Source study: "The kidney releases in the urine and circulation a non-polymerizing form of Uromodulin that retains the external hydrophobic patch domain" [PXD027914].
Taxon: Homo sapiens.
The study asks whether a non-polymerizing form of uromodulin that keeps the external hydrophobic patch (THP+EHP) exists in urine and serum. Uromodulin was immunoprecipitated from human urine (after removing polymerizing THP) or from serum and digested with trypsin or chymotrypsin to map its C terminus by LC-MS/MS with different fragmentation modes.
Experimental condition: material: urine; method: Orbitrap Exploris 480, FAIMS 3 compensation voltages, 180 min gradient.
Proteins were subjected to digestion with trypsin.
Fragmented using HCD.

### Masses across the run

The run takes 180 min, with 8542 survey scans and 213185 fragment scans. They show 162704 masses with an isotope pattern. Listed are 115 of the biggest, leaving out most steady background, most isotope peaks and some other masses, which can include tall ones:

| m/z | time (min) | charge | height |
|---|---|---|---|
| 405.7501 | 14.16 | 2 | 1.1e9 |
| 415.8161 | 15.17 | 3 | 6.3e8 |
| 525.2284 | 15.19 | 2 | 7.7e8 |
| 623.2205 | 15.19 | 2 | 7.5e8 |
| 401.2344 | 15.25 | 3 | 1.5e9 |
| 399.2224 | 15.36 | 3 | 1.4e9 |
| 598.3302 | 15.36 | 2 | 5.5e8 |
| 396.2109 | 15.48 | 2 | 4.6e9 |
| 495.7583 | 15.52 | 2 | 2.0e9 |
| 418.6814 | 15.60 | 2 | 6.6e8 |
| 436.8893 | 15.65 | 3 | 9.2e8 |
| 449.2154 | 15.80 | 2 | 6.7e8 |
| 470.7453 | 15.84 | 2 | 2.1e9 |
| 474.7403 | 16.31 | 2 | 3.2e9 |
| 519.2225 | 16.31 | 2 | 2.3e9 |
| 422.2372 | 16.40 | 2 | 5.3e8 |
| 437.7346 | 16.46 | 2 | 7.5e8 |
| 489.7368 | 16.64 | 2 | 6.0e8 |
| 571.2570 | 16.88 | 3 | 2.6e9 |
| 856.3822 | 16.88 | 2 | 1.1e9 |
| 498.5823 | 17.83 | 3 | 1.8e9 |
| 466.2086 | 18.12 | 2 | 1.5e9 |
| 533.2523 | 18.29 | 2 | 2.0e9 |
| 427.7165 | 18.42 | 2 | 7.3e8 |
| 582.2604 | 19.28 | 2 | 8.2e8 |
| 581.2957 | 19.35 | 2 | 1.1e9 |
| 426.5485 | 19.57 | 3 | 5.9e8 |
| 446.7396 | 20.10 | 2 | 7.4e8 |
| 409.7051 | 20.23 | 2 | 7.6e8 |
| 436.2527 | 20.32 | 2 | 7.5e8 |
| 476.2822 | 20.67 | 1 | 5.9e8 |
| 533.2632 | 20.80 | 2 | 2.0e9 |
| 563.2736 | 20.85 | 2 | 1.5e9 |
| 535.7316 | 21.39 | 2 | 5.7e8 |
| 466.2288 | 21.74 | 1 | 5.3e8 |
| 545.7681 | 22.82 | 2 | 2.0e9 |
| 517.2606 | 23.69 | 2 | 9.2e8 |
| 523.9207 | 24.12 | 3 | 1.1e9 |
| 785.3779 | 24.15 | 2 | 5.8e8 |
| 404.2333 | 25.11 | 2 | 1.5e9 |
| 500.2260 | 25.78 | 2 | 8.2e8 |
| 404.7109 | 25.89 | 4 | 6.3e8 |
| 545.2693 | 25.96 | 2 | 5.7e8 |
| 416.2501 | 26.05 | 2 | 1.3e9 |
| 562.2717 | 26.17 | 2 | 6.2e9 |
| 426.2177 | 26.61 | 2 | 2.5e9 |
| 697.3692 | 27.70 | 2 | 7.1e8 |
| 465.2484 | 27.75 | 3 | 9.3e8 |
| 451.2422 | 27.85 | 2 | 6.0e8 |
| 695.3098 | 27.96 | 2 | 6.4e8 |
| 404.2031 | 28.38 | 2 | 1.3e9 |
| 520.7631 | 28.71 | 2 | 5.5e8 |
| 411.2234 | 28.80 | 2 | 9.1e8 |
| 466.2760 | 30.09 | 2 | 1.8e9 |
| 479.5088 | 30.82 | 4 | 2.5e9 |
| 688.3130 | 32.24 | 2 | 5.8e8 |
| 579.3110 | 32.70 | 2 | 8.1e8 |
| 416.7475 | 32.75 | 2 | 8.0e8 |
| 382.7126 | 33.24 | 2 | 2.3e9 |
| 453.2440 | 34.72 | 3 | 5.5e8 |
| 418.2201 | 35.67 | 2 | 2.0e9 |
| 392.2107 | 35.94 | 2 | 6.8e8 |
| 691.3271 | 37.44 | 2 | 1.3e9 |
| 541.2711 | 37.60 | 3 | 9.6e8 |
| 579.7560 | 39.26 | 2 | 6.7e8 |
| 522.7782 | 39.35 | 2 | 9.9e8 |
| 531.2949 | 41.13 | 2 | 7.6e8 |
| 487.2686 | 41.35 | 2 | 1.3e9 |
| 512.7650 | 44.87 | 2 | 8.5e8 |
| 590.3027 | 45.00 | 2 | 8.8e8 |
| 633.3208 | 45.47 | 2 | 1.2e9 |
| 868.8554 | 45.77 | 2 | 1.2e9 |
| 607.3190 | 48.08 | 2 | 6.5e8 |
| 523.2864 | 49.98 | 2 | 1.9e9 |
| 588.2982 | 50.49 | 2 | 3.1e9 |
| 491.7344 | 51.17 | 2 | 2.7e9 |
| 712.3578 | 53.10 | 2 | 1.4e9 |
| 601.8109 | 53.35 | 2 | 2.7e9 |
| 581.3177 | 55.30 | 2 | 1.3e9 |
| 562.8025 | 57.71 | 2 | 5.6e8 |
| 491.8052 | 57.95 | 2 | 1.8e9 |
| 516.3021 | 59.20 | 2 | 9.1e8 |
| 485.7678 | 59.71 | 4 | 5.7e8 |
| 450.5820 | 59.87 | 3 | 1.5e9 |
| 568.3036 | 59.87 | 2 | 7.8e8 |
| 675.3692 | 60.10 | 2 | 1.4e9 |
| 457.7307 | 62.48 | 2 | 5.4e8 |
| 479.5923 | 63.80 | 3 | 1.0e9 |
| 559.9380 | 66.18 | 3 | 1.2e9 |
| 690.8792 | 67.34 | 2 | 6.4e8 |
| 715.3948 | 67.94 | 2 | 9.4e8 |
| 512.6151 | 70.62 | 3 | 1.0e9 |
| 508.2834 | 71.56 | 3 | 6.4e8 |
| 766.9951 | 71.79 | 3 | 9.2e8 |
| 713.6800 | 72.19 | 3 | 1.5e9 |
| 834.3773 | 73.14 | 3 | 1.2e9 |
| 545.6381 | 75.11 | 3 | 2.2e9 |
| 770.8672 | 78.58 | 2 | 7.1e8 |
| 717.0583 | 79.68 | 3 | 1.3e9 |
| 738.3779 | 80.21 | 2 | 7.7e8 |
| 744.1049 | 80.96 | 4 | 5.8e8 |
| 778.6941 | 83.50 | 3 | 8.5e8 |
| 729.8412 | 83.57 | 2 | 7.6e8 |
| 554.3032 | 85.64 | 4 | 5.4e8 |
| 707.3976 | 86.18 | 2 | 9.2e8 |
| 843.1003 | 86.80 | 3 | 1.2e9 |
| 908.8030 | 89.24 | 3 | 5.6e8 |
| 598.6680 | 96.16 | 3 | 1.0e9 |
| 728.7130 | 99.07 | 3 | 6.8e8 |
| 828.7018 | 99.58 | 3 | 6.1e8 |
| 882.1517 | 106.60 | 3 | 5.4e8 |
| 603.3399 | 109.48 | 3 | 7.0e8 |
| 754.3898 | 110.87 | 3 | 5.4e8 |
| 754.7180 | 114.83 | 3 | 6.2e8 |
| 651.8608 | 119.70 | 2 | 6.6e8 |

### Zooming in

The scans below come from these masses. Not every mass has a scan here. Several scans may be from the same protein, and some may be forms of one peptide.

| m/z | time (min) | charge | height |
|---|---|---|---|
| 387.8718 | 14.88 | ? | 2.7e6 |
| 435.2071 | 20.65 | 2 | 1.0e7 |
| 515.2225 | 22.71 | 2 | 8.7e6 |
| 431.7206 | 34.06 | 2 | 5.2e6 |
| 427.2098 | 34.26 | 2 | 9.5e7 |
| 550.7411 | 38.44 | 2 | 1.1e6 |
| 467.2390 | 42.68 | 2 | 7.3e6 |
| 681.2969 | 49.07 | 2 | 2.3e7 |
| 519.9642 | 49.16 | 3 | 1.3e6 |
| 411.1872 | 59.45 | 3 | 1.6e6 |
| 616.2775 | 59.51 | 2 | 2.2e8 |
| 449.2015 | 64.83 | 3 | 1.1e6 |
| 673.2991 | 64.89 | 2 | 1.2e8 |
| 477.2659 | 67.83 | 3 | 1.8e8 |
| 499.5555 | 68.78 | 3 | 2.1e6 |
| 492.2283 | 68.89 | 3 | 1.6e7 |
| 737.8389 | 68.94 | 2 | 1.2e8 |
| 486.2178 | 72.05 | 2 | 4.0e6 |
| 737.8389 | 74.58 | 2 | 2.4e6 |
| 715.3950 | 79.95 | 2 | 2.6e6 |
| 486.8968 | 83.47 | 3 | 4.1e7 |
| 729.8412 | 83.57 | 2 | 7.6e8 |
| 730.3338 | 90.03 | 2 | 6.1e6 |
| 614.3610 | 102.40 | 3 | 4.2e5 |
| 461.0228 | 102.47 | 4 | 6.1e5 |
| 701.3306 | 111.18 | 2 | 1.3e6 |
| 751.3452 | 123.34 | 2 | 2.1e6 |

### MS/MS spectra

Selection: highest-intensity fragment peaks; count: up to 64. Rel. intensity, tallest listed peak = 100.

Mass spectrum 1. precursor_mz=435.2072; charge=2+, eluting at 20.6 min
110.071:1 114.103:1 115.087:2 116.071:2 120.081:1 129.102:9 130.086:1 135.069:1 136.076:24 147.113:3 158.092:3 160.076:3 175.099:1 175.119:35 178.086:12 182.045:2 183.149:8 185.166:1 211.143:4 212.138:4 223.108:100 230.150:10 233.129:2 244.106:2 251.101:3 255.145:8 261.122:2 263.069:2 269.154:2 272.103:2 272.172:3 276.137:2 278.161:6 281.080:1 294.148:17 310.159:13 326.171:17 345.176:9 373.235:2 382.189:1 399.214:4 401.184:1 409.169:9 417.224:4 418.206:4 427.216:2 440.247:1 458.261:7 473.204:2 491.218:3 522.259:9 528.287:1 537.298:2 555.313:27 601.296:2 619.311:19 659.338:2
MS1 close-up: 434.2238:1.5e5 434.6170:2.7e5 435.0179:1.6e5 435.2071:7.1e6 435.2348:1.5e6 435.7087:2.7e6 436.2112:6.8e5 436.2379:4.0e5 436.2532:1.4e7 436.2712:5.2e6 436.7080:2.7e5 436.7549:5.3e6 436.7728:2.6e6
Peaks accounted for: y1-H2O 129.102 | y1-NH3 130.086 | Imm-Y 136.076 | y1 147.113 | internal PL-CO 183.149 | internal PL 211.143 | a2 223.108 | y2-CH4SO 230.150 | internal YP-CO 233.129 | b2 251.101 | internal YP 261.122 | internal DM(ox) 263.069 | y2-H2O 276.137 | y5-CH4SO(2+) 278.161 | y2 294.148 | y5(2+) 310.159 | internal PLD 326.171 | y3-CH4SO 345.176 | y4-CH4SO 458.261 | internal PLDM(ox) 473.204 | y4 522.259 | y5-CH4SO 555.313 | y5-H2O 601.296 | y5 619.311
Best candidate: SYPLDM(ox)K
Reliability: high, 99%
From: Uromodulin (UMOD, P07911)

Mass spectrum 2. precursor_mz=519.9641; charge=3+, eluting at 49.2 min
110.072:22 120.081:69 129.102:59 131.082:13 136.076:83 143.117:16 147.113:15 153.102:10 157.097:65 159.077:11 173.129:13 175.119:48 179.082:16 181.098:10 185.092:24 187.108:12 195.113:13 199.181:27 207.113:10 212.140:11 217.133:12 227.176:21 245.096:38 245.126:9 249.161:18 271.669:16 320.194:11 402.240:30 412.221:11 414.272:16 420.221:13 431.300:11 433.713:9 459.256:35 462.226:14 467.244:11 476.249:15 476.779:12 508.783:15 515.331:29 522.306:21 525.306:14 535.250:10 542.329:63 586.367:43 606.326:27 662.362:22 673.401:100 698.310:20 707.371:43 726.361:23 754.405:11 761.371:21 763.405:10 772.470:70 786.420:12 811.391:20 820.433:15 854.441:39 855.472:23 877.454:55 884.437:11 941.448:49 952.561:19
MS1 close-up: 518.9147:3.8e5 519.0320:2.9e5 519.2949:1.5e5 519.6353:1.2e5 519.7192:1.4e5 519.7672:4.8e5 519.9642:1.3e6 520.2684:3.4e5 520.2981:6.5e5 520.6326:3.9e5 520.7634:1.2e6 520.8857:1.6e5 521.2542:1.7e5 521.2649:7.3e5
Peaks accounted for: y1 175.119 | b2-H2O 212.140 | b5(2+) 271.669 | b6(2+) 320.194 | b4 414.272 | y9-CH4SO(2+) 476.779 | y9(2+) 508.783 | y4 515.331 | b5-NH3 525.306 | b5 542.329 | y5 586.367 | y6 673.401 | y7 772.470 | b7 786.420 | y9-CH4SO 952.561
Best candidate: KTALQPM(ox)VSALNIR
Reliability: high, 98%
From: Uromodulin (UMOD, P07911)

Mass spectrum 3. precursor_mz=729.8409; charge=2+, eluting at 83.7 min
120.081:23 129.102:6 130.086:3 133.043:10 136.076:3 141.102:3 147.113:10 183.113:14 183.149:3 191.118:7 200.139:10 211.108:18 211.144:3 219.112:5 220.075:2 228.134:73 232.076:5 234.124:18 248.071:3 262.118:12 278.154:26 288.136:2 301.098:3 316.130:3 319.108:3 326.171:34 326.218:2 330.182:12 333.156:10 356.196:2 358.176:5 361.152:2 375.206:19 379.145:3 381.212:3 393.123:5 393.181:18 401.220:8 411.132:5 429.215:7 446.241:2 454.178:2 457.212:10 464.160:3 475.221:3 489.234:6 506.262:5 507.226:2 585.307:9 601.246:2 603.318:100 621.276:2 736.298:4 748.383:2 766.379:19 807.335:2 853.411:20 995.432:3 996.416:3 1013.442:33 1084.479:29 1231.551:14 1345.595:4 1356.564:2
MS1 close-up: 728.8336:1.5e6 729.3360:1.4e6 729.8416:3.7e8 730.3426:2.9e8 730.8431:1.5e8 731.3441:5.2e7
Peaks accounted for: Imm-F 120.081 | y1-H2O 129.102 | y1-NH3 130.086 | Imm-C(cam) 133.043 | Imm-Y 136.076 | y1 147.113 | internal PL-CO 183.149 | internal FA-CO 191.118 | a2 200.139 | b2-NH3 211.108 | internal PL 211.144 | internal FA 219.112 | internal C(cam)S-CO 220.075 | b2 228.134 | internal AC(cam) 232.076 | internal NF-CO 234.124 | internal C(cam)S 248.071 | internal NF 262.118 | y2 278.154 | internal AC(cam)S-H2O 301.098 | internal AC(cam)S 319.108 | internal PLD 326.171 | internal NFA 333.156 | b3-NH3 358.176 | b3 375.206 | internal FAC(cam) 379.145 | internal C(cam)SY-H2O 393.123 | y3 393.181 | internal C(cam)SY 411.132 | b4-NH3 429.215 | b4 446.241 | internal PLDM 457.212 | y4-NH3 489.234 | y4 506.262 | y8(2+) 507.226 | y5-H2O 585.307 | y5 603.318 | y6 766.379 | y7 853.411 | y8-H2O 995.432 | y8-NH3 996.416 | y8 1013.442 | y9 1084.479 | y10 1231.551 | y11 1345.595
Best candidate: INFAC(cam)SYPLDMK
Reliability: high, 99%
From: Uromodulin (UMOD, P07911)

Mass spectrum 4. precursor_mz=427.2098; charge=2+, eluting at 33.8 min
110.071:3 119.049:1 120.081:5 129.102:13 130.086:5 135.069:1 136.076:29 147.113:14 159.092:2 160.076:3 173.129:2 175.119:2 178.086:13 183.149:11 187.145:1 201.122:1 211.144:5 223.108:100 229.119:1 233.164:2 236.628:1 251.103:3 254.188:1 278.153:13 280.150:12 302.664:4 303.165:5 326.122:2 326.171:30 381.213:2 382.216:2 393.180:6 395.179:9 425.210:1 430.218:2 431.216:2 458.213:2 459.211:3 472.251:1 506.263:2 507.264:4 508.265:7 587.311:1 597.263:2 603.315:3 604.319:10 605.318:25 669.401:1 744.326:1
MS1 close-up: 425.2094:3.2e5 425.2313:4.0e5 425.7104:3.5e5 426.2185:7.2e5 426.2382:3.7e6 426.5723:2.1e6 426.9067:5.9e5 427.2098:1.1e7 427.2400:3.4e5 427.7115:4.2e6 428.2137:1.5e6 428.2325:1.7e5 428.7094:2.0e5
Against scan 1, the neutral mass is about 15.99 Da lighter. Recurring here: that scan's b2 and y1. Moved by the same mass: that scan's y2 to 278.153, y4 to 506.263, y5 to 603.315.
Peaks accounted for: y1-H2O 129.102 | y1-NH3 130.086 | Imm-Y 136.076 | y1 147.113 | internal PL-CO 183.149 | internal LD-CO 201.122 | internal PL 211.144 | a2 223.108 | internal LD 229.119 | b2 251.103 | y2 278.153 | internal PLD 326.171 | y3 393.180 | y4 506.263 | y5 603.315
Best candidate: SYPLDMK
Reliability: high, 98%
From: Uromodulin (UMOD, P07911)

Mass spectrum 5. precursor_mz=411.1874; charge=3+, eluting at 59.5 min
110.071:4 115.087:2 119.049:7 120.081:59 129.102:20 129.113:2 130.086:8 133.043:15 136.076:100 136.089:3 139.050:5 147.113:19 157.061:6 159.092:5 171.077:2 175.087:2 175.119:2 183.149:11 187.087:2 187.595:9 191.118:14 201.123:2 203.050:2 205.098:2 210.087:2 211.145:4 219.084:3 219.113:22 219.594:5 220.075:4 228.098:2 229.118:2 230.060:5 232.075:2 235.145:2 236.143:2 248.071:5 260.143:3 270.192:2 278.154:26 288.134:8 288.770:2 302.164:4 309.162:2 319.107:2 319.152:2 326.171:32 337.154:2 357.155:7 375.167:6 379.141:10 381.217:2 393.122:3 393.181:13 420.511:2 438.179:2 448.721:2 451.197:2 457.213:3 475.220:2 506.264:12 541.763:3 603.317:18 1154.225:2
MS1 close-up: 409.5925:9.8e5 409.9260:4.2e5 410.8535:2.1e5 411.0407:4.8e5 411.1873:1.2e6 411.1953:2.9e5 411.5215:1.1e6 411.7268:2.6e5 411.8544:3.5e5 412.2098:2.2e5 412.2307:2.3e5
Compared with scan 3, the neutral mass is about 227.13 Da lighter. The peaks in common include scan 3's y1, y2, y3, y4 and y5. Shifted by that mass: scan 3's b4 to 219.113 (b2 here).
Peaks accounted for: Imm-F 120.081 | y1-H2O 129.102 | y1-NH3 130.086 | Imm-C(cam) 133.043 | Imm-Y 136.076 | y1 147.113 | internal PL-CO 183.149 | a2 191.118 | internal LD-CO 201.123 | internal PL 211.145 | b2 219.113 | internal C(cam)S-CO 220.075 | internal LD 229.118 | internal C(cam)S-H2O 230.060 | internal AC(cam) 232.075 | internal C(cam)S 248.071 | y2-H2O 260.143 | y2 278.154 | y5(2+) 302.164 | internal AC(cam)S 319.107 | internal PLD 326.171 | y3-H2O 375.167 | b3 379.141 | y3 393.181 | internal PLDM 457.213 | y4 506.264 | y5 603.317
Best candidate: FAC(cam)SYPLDMK
Reliability: high, 99%
From: Uromodulin (UMOD, P07911)

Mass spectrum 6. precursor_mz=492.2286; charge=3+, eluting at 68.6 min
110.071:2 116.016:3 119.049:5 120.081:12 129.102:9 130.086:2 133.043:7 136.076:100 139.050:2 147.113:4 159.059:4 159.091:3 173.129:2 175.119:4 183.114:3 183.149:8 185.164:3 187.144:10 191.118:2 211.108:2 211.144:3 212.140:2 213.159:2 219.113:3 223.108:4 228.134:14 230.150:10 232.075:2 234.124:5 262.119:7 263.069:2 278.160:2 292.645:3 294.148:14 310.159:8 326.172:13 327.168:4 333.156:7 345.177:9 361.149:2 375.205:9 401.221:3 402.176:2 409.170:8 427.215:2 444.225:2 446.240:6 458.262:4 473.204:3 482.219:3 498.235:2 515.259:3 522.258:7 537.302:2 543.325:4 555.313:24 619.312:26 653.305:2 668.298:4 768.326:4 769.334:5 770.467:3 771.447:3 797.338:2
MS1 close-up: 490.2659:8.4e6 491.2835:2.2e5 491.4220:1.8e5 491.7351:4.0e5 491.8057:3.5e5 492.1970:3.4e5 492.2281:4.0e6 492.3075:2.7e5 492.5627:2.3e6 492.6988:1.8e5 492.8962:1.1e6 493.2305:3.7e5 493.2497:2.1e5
Against scan 3, the neutral mass is about 16.00 Da heavier. Shared peaks include scan 3's b2, b3, b4 and y1. Moved by the same mass: that scan's y2 to 294.148, y3 to 409.170, y4 to 522.258, y5 to 619.312.
Peaks accounted for: Imm-F 120.081 | y1-H2O 129.102 | y1-NH3 130.086 | Imm-C(cam) 133.043 | Imm-Y 136.076 | y1 147.113 | internal PL-CO 183.149 | internal FA-CO 191.118 | b2-NH3 211.108 | internal PL 211.144 | internal FA 219.113 | b2 228.134 | y2-CH4SO 230.150 | internal AC(cam) 232.075 | internal NF-CO 234.124 | internal NF 262.119 | internal DM(ox) 263.069 | y5-CH4SO(2+) 278.160 | y2 294.148 | y5(2+) 310.159 | internal PLD 326.172 | internal NFA 333.156 | y3-CH4SO 345.177 | b3 375.205 | y3 409.170 | b4 446.240 | y4-CH4SO 458.262 | internal PLDM(ox) 473.204 | y4 522.258 | y5-CH4SO 555.313 | y5 619.312
Best candidate: INFAC(cam)SYPLDM(ox)K
Reliability: high, 99%
From: Uromodulin (UMOD, P07911)

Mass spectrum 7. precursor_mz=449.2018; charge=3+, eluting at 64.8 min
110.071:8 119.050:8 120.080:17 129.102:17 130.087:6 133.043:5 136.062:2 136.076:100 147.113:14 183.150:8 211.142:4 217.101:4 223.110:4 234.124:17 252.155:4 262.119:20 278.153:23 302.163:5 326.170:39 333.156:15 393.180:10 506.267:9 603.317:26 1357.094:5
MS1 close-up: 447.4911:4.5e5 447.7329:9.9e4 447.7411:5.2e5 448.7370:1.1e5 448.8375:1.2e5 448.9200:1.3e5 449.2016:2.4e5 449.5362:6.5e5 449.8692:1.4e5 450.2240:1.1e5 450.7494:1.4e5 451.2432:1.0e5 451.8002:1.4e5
Compared with scan 3, this peptide measures about 113.08 Da lighter. Shared peaks include that scan's y1, y2, y3, y4 and y5. Moved by the same mass: that scan's b3 to 262.119 (b2 here), b4 to 333.156 (b3 here).
Peaks accounted for: Imm-F 120.080 | y1-H2O 129.102 | y1-NH3 130.087 | Imm-C(cam) 133.043 | Imm-Y 136.076 | y1 147.113 | internal PL-CO 183.150 | internal PL 211.142 | a2 234.124 | b2 262.119 | y2 278.153 | y5(2+) 302.163 | internal PLD 326.170 | b3 333.156 | y3 393.180 | y4 506.267 | y5 603.317
Best candidate: NFAC(cam)SYPLDMK
Reliability: high, 99%
From: Uromodulin (UMOD, P07911)

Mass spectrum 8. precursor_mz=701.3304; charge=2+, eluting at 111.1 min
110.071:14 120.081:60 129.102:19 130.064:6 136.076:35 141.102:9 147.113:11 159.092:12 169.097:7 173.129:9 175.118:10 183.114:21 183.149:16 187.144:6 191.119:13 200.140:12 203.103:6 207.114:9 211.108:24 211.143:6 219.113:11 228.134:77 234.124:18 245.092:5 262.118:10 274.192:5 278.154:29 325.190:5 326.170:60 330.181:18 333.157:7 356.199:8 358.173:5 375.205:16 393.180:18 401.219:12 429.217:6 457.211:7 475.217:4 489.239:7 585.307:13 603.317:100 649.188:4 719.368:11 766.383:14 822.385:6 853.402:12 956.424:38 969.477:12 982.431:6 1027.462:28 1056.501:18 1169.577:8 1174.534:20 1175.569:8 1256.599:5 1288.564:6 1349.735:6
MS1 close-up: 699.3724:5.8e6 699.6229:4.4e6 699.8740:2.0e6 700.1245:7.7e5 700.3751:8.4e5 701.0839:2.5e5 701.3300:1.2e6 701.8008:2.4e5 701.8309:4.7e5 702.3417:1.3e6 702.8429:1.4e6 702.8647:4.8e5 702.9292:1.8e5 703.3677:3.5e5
Compared with scan 3, the neutral mass is about 57.02 Da lighter. Recurring here: that scan's b2, b3, y1, y2, y3, y5, y6 and y7. Shifted by that mass: scan 3's y8 to 956.424, y9 to 1027.462, y10 to 1174.534, y11 to 1288.564.
Peaks accounted for: Imm-F 120.081 | y1-H2O 129.102 | Imm-Y 136.076 | y1 147.113 | internal PL-CO 183.149 | internal FA-CO 191.119 | a2 200.140 | b2-NH3 211.108 | internal PL 211.143 | internal FA 219.113 | b2 228.134 | internal NF-CO 234.124 | internal NF 262.118 | y2 278.154 | internal PLD 326.170 | internal NFA 333.157 | b3-NH3 358.173 | b3 375.205 | y3 393.180 | b4-NH3 429.217 | internal PLDM 457.211 | y4-NH3 489.239 | y5-H2O 585.307 | y5 603.317 | y6 766.383 | y7 853.402 | y8 956.424 | y9 1027.462 | y10 1174.534 | y11 1288.564
Best candidate: INFACSYPLDMK
Reliability: high, 99%
From: Uromodulin (UMOD, P07911)

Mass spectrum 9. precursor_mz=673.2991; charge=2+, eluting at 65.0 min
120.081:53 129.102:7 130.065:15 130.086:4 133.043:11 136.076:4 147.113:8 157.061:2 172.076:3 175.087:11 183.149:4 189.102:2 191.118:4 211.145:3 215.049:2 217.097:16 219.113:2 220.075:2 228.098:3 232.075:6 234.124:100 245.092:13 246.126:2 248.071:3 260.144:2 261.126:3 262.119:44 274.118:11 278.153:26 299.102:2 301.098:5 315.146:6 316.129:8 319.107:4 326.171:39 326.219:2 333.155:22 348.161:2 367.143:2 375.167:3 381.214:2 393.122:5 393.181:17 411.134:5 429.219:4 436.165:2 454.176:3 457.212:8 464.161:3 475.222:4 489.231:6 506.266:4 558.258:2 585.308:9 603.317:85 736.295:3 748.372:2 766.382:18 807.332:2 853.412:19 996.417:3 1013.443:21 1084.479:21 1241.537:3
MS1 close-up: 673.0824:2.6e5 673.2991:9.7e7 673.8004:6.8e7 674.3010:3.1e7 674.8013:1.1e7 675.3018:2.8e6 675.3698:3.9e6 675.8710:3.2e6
The same neutral mass as scan 7, in a different charge state and at about the same time. Shared peaks include that scan's b2, b3, y1, y2, y3, y4 and y5.
Peaks accounted for: Imm-F 120.081 | y1-H2O 129.102 | y1-NH3 130.086 | Imm-C(cam) 133.043 | Imm-Y 136.076 | y1 147.113 | internal PL-CO 183.149 | internal FA-CO 191.118 | internal PL 211.145 | internal FA 219.113 | internal C(cam)S-CO 220.075 | internal AC(cam) 232.075 | a2 234.124 | b2-NH3 245.092 | internal C(cam)S 248.071 | y2-H2O 260.144 | y2-NH3 261.126 | b2 262.119 | y2 278.153 | internal AC(cam)S-H2O 301.098 | b3-H2O 315.146 | b3-NH3 316.129 | internal AC(cam)S 319.107 | internal PLD 326.171 | b3 333.155 | y3-H2O 375.167 | internal C(cam)SY-H2O 393.122 | y3 393.181 | internal C(cam)SY 411.134 | internal PLDM 457.212 | internal YPLD 489.231 | y4 506.266 | y5-H2O 585.308 | y5 603.317 | y6-H2O 748.372 | y6 766.382 | y7 853.412 | y8-NH3 996.417 | y8 1013.443 | y9 1084.479
Best candidate: NFAC(cam)SYPLDMK
Reliability: high, 99%
From: Uromodulin (UMOD, P07911)

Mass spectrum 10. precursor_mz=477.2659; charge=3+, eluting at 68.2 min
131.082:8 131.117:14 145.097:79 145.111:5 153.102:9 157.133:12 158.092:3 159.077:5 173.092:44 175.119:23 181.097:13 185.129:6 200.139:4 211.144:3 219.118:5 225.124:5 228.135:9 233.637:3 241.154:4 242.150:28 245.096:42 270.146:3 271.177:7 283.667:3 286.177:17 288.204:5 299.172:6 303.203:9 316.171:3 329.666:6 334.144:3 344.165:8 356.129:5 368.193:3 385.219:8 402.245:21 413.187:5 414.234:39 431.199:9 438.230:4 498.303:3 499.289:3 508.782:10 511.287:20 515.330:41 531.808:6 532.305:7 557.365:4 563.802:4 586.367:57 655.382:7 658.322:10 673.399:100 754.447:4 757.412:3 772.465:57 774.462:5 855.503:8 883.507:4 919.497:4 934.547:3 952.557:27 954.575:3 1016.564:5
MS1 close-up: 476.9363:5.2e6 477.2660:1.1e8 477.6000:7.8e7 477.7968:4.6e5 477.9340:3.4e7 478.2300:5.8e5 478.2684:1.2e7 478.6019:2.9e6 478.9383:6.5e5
Compared with scan 2, this peptide measures about 128.09 Da lighter. The peaks in common include scan 2's y1, y4, y5, y6, y7 and y9(2+). Moved by the same mass: that scan's b4 to 286.177 (b3 here), b5 to 414.234 (b4 here), b7 to 658.322 (b6 here).
Peaks accounted for: internal SA-CO 131.082 | a2 145.097 | internal AL-CO 157.133 | y1-NH3 158.092 | internal SA 159.077 | b2 173.092 | y1 175.119 | internal AL 185.129 | internal LN-CO 200.139 | internal LN 228.135 | internal LQ 242.150 | internal PM(ox) 245.096 | y2-NH3 271.177 | b3 286.177 | y2 288.204 | internal ALN 299.172 | internal M(ox)VS 334.144 | internal PM(ox)V 344.165 | y3-NH3 385.219 | y3 402.245 | b4 414.234 | internal PM(ox)VS 431.199 | y4-NH3 498.303 | y9(2+) 508.782 | b5 511.287 | y4 515.330 | y10-H2O(2+) 563.802 | y5 586.367 | y6-H2O 655.382 | b6 658.322 | y6 673.399 | y7 772.465 | y8-CH4SO 855.503 | y8 919.497 | y9-CH4SO 952.557 | y9 1016.564
Best candidate: TALQPM(ox)VSALNIR
Reliability: high, 99%
From: Uromodulin (UMOD, P07911)

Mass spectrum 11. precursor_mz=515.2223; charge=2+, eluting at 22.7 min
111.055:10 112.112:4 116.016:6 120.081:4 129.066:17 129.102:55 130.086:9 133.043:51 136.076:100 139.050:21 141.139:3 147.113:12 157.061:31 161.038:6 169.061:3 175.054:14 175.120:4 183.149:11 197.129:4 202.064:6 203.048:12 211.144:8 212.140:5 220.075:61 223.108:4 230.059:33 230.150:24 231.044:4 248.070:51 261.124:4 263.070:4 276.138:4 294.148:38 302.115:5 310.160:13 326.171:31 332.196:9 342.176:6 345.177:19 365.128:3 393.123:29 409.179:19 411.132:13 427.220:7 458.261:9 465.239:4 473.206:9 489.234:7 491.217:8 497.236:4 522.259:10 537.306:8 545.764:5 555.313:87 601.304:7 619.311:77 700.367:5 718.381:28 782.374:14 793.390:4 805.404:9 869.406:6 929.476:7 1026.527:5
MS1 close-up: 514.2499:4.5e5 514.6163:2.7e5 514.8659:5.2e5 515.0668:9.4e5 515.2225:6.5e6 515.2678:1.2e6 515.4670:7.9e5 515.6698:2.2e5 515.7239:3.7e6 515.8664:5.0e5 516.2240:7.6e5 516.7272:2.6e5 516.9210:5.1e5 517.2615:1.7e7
Relative to scan 1, the neutral mass is about 160.03 Da heavier. The peaks in common include scan 1's y1, y2, y4, y5 and y5(2+). Shifted by that mass: scan 1's b2 to 411.132 (b3 here).
Peaks accounted for: y1-H2O 129.102 | y1-NH3 130.086 | a1 133.043 | Imm-Y 136.076 | y1 147.113 | internal PL-CO 183.149 | internal PL 211.144 | a2 220.075 | b2-H2O 230.059 | y2-CH4SO 230.150 | b2 248.070 | internal YP 261.124 | internal DM(ox) 263.070 | y2-H2O 276.138 | y2 294.148 | y5(2+) 310.160 | internal PLD 326.171 | y3-CH4SO 345.177 | b3-H2O 393.123 | y3 409.179 | b3 411.132 | y4-CH4SO 458.261 | internal PLDM(ox) 473.206 | internal YPLD 489.234 | y4 522.259 | y5-CH4SO 555.313 | y5-H2O 601.304 | y5 619.311 | y6-CH4SO 718.381 | y6 782.374 | y7-CH4SO 805.404 | y7 869.406
Best candidate: C(cam)SYPLDM(ox)K
Reliability: high, 99%
From: Uromodulin (UMOD, P07911)

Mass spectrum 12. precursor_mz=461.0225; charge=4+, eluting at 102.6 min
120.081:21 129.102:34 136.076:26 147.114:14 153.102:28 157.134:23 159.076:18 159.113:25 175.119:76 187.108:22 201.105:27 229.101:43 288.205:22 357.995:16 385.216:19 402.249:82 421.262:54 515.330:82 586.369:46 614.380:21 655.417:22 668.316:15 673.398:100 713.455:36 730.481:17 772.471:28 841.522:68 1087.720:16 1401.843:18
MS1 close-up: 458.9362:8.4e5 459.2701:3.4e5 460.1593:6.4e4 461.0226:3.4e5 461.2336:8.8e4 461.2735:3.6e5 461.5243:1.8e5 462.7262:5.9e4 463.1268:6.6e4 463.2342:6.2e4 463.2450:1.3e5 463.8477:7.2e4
Compared with scan 2, the neutral mass is about 283.19 Da heavier. Shared peaks include that scan's y1, y4, y5, y6 and y7.
Peaks accounted for: internal SA 159.076 | a2 159.113 | y1 175.119 | b2 187.108 | internal PM-CO 201.105 | internal PM 229.101 | y2 288.205 | y3-NH3 385.216 | y3 402.249 | b8(2+) 421.262 | y4 515.330 | y5 586.369 | y6 673.398 | b7 713.455 | y7 772.471 | b8 841.522
Best candidate: VSLKTALQPMVSALNIR
Reliability: high, 99%
From: Uromodulin (UMOD, P07911)

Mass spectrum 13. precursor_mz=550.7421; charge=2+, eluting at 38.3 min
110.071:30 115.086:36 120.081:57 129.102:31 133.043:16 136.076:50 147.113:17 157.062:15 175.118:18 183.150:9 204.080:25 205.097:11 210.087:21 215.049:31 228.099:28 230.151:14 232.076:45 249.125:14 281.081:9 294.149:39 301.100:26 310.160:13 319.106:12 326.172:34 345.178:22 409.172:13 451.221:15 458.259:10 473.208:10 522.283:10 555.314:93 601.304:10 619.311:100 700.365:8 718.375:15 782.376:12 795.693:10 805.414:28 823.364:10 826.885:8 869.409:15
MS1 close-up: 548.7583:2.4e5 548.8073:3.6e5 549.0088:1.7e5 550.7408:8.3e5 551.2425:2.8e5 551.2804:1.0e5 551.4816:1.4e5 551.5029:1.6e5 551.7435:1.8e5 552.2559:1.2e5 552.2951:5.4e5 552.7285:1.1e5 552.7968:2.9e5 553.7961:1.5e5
Compared with scan 11, this peptide measures about 71.04 Da heavier. The peaks in common include scan 11's y1, y2, y3, y5, y5(2+), y6 and y7. Moved by the same mass: that scan's b2 to 319.106 (b3 here).
Peaks accounted for: y1-H2O 129.102 | Imm-C(cam) 133.043 | Imm-Y 136.076 | y1 147.113 | a2 204.080 | y2-CH4SO 230.151 | b2 232.076 | y2 294.149 | b3-H2O 301.100 | y5(2+) 310.160 | b3 319.106 | internal PLD 326.172 | y3-CH4SO 345.178 | y3 409.172 | y4-CH4SO 458.259 | internal PLDM(ox) 473.208 | y5-CH4SO 555.314 | y5-H2O 601.304 | y5 619.311 | y6-CH4SO 718.375 | y6 782.376 | y7-CH4SO 805.414 | y7 869.409
Best candidate: AC(cam)SYPLDM(ox)K
Reliability: high, 99%
From: Uromodulin (UMOD, P07911)

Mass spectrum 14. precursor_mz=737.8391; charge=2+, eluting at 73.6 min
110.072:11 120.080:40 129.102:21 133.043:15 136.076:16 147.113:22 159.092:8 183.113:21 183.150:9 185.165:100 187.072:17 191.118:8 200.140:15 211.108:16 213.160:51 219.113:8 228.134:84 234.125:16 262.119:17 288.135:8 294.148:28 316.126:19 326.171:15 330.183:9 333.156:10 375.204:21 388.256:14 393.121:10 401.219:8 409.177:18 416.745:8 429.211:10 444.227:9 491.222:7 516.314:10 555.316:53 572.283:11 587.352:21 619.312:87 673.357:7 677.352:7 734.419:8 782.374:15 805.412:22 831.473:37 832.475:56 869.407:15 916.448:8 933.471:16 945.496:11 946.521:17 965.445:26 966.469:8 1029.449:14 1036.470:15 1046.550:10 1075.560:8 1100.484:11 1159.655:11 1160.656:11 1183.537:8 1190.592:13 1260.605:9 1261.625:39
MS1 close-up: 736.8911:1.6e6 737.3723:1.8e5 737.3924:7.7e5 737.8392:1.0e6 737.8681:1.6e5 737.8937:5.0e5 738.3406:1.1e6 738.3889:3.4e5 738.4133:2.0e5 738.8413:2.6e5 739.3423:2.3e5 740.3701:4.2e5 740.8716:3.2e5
Same neutral mass as scan 6, in a different charge state, but 5 min later. Shared peaks include that scan's b2, b3, y1, y2, y3 and y5.
Peaks accounted for: Imm-F 120.080 | y1-H2O 129.102 | Imm-C(cam) 133.043 | Imm-Y 136.076 | y1 147.113 | a2 200.140 | b2-NH3 211.108 | b2 228.134 | y2 294.148 | internal PLD 326.171 | internal NFA 333.156 | b3 375.204 | y3 409.177 | b4-NH3 429.211 | y5-CH4SO 555.316 | y5 619.312 | y6 782.374 | y7-CH4SO 805.412 | y7 869.407 | y8-CH4SO 965.445 | y9-CH4SO 1036.470 | y9 1100.484 | y10-CH4SO 1183.537
Best candidate: INFAC(cam)SYPLDM(ox)K
Reliability: high, 99%
From: Uromodulin (UMOD, P07911)

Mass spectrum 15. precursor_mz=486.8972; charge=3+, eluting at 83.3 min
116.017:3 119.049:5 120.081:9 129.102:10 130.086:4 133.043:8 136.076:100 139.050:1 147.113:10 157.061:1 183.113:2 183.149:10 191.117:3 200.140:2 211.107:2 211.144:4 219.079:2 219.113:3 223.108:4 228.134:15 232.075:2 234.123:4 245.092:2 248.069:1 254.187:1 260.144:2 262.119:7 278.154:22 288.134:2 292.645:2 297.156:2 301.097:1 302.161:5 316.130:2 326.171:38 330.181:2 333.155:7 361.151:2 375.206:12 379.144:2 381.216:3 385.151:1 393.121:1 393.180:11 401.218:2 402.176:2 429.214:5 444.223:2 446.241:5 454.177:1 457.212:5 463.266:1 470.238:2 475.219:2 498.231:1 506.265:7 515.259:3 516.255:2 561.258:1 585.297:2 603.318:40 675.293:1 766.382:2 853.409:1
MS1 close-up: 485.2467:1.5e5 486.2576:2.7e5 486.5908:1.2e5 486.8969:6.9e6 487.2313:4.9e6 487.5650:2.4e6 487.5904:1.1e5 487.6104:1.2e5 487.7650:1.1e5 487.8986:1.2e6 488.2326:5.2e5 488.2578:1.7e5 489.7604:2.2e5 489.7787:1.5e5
Same neutral mass as scan 3, in a different charge state and at about the same time. The peaks in common include that scan's b4, y1, y2, y3, y4, y5, y6 and y7.
Peaks accounted for: Imm-F 120.081 | y1-H2O 129.102 | y1-NH3 130.086 | Imm-C(cam) 133.043 | Imm-Y 136.076 | y1 147.113 | internal PL-CO 183.149 | internal FA-CO 191.117 | a2 200.140 | b2-NH3 211.107 | internal PL 211.144 | internal FA 219.113 | b2 228.134 | internal AC(cam) 232.075 | internal NF-CO 234.123 | internal C(cam)S 248.069 | y2-H2O 260.144 | internal NF 262.119 | y2 278.154 | y5(2+) 302.161 | internal PLD 326.171 | internal NFA 333.155 | b3 375.206 | internal FAC(cam) 379.144 | y3 393.180 | b4-NH3 429.214 | b4 446.241 | internal PLDM 457.212 | y4 506.265 | y5 603.318 | b6-H2O 675.293 | y6 766.382 | y7 853.409
Best candidate: INFAC(cam)SYPLDMK
Reliability: high, 99%
From: Uromodulin (UMOD, P07911)

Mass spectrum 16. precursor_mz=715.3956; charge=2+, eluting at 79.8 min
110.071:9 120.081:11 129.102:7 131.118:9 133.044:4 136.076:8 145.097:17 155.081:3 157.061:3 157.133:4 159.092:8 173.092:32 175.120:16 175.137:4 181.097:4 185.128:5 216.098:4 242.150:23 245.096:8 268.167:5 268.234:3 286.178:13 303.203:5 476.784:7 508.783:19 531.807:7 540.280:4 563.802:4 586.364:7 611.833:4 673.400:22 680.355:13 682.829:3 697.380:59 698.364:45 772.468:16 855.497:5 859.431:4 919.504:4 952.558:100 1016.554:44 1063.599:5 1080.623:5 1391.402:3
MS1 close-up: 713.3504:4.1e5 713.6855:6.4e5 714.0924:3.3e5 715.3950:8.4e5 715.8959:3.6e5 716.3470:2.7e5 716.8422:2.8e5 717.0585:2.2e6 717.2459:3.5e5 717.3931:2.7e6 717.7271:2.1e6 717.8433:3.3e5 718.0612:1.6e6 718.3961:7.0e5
Same neutral mass as scan 10, at another charge, but 12 min later. The peaks in common include scan 10's b3, y1, y5, y6, y7, y8, y9 and y9(2+).
Peaks accounted for: a2 145.097 | b2-H2O 155.081 | b2 173.092 | y1 175.120 | b3-H2O 268.167 | b3 286.178 | y9-CH4SO(2+) 476.784 | y9(2+) 508.783 | y10-H2O(2+) 563.802 | y5 586.364 | y6 673.400 | y7 772.468 | y8 919.504 | y9-CH4SO 952.558 | y9 1016.554 | y10-CH4SO 1080.623
Best candidate: TALQPM(ox)VSALNIR
Reliability: high, 99%
From: Uromodulin (UMOD, P07911)

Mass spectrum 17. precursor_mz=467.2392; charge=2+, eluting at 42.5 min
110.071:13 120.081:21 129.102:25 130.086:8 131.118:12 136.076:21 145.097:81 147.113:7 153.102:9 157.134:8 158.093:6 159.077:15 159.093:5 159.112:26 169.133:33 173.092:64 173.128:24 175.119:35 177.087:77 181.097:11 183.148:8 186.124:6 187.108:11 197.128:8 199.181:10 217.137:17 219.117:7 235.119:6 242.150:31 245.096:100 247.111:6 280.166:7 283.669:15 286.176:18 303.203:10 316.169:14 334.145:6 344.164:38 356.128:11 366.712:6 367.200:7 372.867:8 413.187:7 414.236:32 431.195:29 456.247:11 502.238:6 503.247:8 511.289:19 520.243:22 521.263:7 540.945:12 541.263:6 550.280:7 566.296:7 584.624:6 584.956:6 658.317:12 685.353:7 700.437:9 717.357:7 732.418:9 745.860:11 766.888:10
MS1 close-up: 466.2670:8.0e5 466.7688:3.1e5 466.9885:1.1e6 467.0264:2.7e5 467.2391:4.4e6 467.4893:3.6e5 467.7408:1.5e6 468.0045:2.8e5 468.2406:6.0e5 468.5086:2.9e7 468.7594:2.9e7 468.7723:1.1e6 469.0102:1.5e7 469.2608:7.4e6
Compared with scan 10, this peptide measures about 496.31 Da lighter. Recurring here: scan 10's b2, b3, b4, b5 and b6. Shifted by that mass: that scan's y6 to 177.087 (y2 here), y9 to 520.243 (y5 here).
Peaks accounted for: a2 145.097 | y2-H2O 159.077 | b2 173.092 | y2 177.087 | b3 286.176 | internal M(ox)VS 334.145 | internal PM(ox)V 344.164 | b4 414.236 | internal PM(ox)VS 431.195 | y5-CH4SO 456.247 | y5-H2O 502.238 | b5 511.289 | y5 520.243 | b6 658.317
Best candidate: TALQPM(ox)VSA
Reliability: fairly high, 95%
From: Uromodulin (UMOD, P07911)

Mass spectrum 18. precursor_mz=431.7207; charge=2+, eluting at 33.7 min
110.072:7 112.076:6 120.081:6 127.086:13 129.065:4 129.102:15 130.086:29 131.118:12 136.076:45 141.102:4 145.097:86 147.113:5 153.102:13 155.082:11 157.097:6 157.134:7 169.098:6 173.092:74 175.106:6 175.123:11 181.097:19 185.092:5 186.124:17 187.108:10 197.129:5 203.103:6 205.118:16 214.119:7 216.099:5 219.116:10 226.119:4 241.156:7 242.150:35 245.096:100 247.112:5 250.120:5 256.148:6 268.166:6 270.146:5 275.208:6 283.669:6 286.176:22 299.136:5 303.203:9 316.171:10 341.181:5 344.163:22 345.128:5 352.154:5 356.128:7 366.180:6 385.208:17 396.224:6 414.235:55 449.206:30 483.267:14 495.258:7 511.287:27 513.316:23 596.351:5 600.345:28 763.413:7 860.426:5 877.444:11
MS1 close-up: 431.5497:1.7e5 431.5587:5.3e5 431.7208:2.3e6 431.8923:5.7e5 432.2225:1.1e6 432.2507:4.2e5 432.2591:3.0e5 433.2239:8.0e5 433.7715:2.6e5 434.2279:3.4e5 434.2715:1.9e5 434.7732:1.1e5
Compared with scan 17, this peptide measures about 71.04 Da lighter. Recurring here: scan 17's b2, b3, b4 and b5. Shifted by that mass: scan 17's y5 to 449.206 (y4 here).
Peaks accounted for: a2 145.097 | b2-H2O 155.082 | b2 173.092 | y2-H2O 187.108 | y2 205.118 | b3-H2O 268.166 | b3 286.176 | internal PM(ox)V 344.163 | y3 352.154 | y4-CH4SO 385.208 | b4-H2O 396.224 | b4 414.235 | y4 449.206 | b5 511.287
Best candidate: TALQPM(ox)VS
Reliability: high, 99%
From: Uromodulin (UMOD, P07911)

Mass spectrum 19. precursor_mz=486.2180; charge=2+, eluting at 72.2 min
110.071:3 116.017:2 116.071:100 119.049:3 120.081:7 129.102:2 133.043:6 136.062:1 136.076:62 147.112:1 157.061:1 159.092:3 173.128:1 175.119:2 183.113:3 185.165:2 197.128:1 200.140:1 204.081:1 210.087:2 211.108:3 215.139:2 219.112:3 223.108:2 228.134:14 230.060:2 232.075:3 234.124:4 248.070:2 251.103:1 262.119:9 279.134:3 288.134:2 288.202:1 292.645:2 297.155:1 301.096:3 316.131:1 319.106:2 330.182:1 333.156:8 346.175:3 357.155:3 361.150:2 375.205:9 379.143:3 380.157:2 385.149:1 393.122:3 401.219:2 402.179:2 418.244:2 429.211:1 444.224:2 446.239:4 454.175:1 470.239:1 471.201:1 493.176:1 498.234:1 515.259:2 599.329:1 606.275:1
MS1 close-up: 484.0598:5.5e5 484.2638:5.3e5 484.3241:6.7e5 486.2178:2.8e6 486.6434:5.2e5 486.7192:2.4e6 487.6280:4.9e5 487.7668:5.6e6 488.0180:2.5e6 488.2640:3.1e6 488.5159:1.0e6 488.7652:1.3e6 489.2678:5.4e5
Against scan 3, the neutral mass is about 487.25 Da lighter. Shared peaks include that scan's b2, b3 and b4. Shifted by that mass: that scan's y5 to 116.071 (y1 here), y6 to 279.134 (y2 here).
Peaks accounted for: y1 116.071 | Imm-F 120.081 | Imm-C(cam) 133.043 | Imm-Y 136.076 | a2 200.140 | internal AC(cam)-CO 204.081 | b2-NH3 211.108 | internal FA 219.112 | internal SY-CO 223.108 | b2 228.134 | internal C(cam)S-H2O 230.060 | internal AC(cam) 232.075 | internal NF-CO 234.124 | internal C(cam)S 248.070 | internal SY 251.103 | internal NF 262.119 | y2 279.134 | internal AC(cam)S-H2O 301.096 | internal AC(cam)S 319.106 | internal NFA 333.156 | b3 375.205 | internal FAC(cam) 379.143 | a4 418.244 | b4-NH3 429.211 | b4 446.239 | b5 606.275
Best candidate: INFAC(cam)SYP
Reliability: high, 98%
From: Uromodulin (UMOD, P07911)

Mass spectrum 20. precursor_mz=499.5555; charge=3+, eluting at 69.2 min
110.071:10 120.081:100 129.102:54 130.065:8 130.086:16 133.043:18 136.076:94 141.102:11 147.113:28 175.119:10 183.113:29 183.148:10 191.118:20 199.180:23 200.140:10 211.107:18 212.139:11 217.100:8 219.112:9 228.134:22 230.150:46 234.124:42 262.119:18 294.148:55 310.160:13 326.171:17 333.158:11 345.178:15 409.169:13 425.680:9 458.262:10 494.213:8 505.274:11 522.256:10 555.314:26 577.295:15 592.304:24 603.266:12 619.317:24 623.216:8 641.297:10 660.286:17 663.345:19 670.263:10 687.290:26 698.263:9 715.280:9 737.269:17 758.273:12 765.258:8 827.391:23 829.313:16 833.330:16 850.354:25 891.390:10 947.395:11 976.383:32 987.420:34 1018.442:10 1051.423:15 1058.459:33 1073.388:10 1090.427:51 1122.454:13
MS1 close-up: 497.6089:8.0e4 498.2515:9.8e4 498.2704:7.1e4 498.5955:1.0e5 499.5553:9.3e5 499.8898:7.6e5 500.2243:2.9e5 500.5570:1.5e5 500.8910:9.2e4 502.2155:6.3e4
Peaks accounted for: nothing assigned
Best candidate: unknown

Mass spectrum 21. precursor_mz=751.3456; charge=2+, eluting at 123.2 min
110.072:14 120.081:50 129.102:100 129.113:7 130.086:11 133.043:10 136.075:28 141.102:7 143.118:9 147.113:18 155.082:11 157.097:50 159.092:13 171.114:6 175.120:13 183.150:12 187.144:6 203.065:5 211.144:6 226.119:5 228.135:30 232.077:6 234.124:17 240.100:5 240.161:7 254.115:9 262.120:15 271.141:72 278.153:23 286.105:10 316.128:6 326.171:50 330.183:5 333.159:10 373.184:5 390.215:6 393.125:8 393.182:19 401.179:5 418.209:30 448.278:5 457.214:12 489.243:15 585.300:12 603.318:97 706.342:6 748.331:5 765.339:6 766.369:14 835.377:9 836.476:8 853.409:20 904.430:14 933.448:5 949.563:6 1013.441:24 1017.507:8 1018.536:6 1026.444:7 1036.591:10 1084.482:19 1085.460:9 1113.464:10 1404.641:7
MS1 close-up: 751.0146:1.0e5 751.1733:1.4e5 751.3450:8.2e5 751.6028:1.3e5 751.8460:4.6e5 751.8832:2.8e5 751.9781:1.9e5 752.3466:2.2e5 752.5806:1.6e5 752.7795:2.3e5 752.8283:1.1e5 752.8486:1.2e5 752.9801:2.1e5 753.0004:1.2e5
Against scan 15, the neutral mass is about 43.01 Da heavier. Shared peaks include that scan's y1, y2, y3, y5, y6 and y7. Moved by the same mass: that scan's b2 to 271.141, b3 to 418.209, b4 to 489.243.
Peaks accounted for: Imm-F 120.081 | a1 129.102 | y1-NH3 130.086 | Imm-C(cam) 133.043 | Imm-Y 136.075 | y1 147.113 | b1 157.097 | internal PL-CO 183.150 | internal PL 211.144 | internal AC(cam) 232.077 | internal NF-CO 234.124 | b2-NH3 254.115 | internal NF 262.120 | b2 271.141 | y2 278.153 | internal PLD 326.171 | internal NFA 333.159 | a3 390.215 | y3 393.182 | b3-NH3 401.179 | b3 418.209 | internal PLDM 457.214 | b4 489.243 | y5-H2O 585.300 | y5 603.318 | y6 766.369 | y7 853.409 | y8 1013.441 | y9 1084.482
Best candidate: (carb)-INFAC(cam)SYPLDMK
Reliability: fairly high, 90%
From: Uromodulin (UMOD, P07911)

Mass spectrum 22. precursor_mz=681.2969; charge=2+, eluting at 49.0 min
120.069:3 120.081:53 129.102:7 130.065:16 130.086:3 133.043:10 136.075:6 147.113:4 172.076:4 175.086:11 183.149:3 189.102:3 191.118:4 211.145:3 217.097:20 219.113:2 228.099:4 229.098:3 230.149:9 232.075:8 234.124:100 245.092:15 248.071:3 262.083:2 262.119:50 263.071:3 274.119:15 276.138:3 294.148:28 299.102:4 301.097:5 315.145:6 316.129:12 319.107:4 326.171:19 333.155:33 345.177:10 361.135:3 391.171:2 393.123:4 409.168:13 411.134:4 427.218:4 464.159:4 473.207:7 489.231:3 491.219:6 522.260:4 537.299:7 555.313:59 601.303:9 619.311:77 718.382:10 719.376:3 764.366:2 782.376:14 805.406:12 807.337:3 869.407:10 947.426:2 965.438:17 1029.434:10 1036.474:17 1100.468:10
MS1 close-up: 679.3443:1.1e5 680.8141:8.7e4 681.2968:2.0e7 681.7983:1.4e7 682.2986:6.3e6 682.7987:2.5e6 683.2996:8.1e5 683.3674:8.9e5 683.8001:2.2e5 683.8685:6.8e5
Compared with scan 9, this peptide measures about 16.00 Da heavier. Shared peaks include scan 9's b2, b3 and y1. Shifted by that mass: scan 9's y2 to 294.148, y4 to 522.260, y5 to 619.311, y6 to 782.376, y7 to 869.407.
Peaks accounted for: Imm-F 120.081 | y1-H2O 129.102 | y1-NH3 130.086 | Imm-C(cam) 133.043 | Imm-Y 136.075 | y1 147.113 | internal PL-CO 183.149 | internal FA-CO 191.118 | internal PL 211.145 | internal FA 219.113 | y2-CH4SO 230.149 | internal AC(cam) 232.075 | a2 234.124 | b2-NH3 245.092 | internal C(cam)S 248.071 | b2 262.119 | internal DM(ox) 263.071 | y2-H2O 276.138 | y2 294.148 | internal AC(cam)S-H2O 301.097 | b3-H2O 315.145 | b3-NH3 316.129 | internal AC(cam)S 319.107 | internal PLD 326.171 | b3 333.155 | y3-CH4SO 345.177 | internal C(cam)SY-H2O 393.123 | internal C(cam)SY 411.134 | internal PLDM(ox) 473.207 | internal YPLD 489.231 | y4 522.260 | y5-CH4SO 555.313 | y5-H2O 601.303 | y5 619.311 | y6-CH4SO 718.382 | y6-H2O 764.366 | y6 782.376 | y7-CH4SO 805.406 | y7 869.407 | y8-CH4SO 965.438 | y8 1029.434 | y9-CH4SO 1036.474 | y9 1100.468
Best candidate: NFAC(cam)SYPLDM(ox)K
Reliability: high, 99%
From: Uromodulin (UMOD, P07911)

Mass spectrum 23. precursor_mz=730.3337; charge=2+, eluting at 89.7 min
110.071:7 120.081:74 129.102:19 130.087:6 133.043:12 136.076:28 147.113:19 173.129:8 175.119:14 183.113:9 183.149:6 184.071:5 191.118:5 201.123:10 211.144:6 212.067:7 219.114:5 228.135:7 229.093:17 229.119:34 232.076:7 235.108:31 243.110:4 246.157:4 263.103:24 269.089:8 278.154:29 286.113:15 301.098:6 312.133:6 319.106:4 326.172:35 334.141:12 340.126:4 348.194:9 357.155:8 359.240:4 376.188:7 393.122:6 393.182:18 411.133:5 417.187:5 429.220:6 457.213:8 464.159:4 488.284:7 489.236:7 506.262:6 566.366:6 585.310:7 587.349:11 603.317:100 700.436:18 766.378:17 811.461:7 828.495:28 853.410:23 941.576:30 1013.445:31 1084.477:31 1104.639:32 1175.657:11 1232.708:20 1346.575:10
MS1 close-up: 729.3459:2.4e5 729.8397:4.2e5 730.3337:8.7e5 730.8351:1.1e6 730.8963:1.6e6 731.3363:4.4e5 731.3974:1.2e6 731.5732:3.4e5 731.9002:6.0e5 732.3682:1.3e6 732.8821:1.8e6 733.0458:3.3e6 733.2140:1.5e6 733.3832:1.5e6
Relative to scan 15, this peptide measures about 0.98 Da heavier. Shared peaks include that scan's y1, y2, y3, y4, y5, y6 and y7. Shifted by that mass: that scan's b2 to 229.119, b3 to 376.188.
Peaks accounted for: Imm-F 120.081 | y1-H2O 129.102 | y1-NH3 130.087 | Imm-C(cam) 133.043 | Imm-Y 136.076 | y1 147.113 | internal PL-CO 183.149 | internal FA-CO 191.118 | a2 201.123 | internal PL 211.144 | internal FA 219.114 | b2 229.119 | internal AC(cam) 232.076 | internal N(deam)F-CO 235.108 | internal N(deam)F 263.103 | y2 278.154 | internal AC(cam)S-H2O 301.098 | internal AC(cam)S 319.106 | internal PLD 326.172 | internal N(deam)FA 334.141 | a3 348.194 | b3 376.188 | internal C(cam)SY-H2O 393.122 | y3 393.182 | internal C(cam)SY 411.133 | b4-H2O 429.220 | internal PLDM 457.213 | y4-NH3 489.236 | y4 506.262 | y5-H2O 585.310 | y5 603.317 | y6 766.378 | y7 853.410 | y8 1013.445 | y9 1084.477 | y11 1346.575
Best candidate: IN(deam)FAC(cam)SYPLDMK
Reliability: high, 99%
From: Uromodulin (UMOD, P07911)

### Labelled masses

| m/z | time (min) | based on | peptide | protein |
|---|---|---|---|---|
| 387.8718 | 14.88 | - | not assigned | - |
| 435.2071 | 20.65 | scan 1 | SYPLDM(ox)K | UMOD |
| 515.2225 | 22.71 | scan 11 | C(cam)SYPLDM(ox)K | UMOD |
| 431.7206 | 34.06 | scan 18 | TALQPM(ox)VS | UMOD |
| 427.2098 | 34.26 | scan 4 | SYPLDMK | UMOD |
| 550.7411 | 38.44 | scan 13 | AC(cam)SYPLDM(ox)K | UMOD |
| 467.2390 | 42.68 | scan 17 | TALQPM(ox)VSA | UMOD |
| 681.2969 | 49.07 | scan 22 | NFAC(cam)SYPLDM(ox)K | UMOD |
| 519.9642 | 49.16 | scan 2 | KTALQPM(ox)VSALNIR | UMOD |
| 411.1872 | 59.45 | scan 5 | FAC(cam)SYPLDMK | UMOD |
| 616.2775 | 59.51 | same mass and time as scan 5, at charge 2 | FAC(cam)SYPLDMK | UMOD |
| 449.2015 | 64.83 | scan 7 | NFAC(cam)SYPLDMK | UMOD |
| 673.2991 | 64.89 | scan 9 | NFAC(cam)SYPLDMK | UMOD |
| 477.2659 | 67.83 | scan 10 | TALQPM(ox)VSALNIR | UMOD |
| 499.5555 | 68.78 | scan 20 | not assigned | - |
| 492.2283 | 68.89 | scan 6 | INFAC(cam)SYPLDM(ox)K | UMOD |
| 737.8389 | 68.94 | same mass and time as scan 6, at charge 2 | INFAC(cam)SYPLDM(ox)K | UMOD |
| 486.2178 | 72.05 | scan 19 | INFAC(cam)SYP | UMOD |
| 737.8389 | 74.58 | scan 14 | INFAC(cam)SYPLDM(ox)K | UMOD |
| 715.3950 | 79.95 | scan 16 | TALQPM(ox)VSALNIR | UMOD |
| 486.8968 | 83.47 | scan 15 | INFAC(cam)SYPLDMK | UMOD |
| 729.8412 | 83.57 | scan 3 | INFAC(cam)SYPLDMK | UMOD |
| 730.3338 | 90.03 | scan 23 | IN(deam)FAC(cam)SYPLDMK | UMOD |
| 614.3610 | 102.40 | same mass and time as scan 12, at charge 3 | VSLKTALQPMVSALNIR | UMOD |
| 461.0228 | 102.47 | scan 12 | VSLKTALQPMVSALNIR | UMOD |
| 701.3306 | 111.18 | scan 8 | INFACSYPLDMK | UMOD |
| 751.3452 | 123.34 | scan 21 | (carb)-INFAC(cam)SYPLDMK | UMOD |

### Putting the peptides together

- Scans 1, 2, 3, 4, 5, 6, 7, 8, 9, 10, 11, 12, 13, 14, 15, 16, 17, 18, 19, 21, 22 and 23: 12 peptides of Uromodulin (UMOD, P07911). These scans cover residues 421-449 of its 640 residues.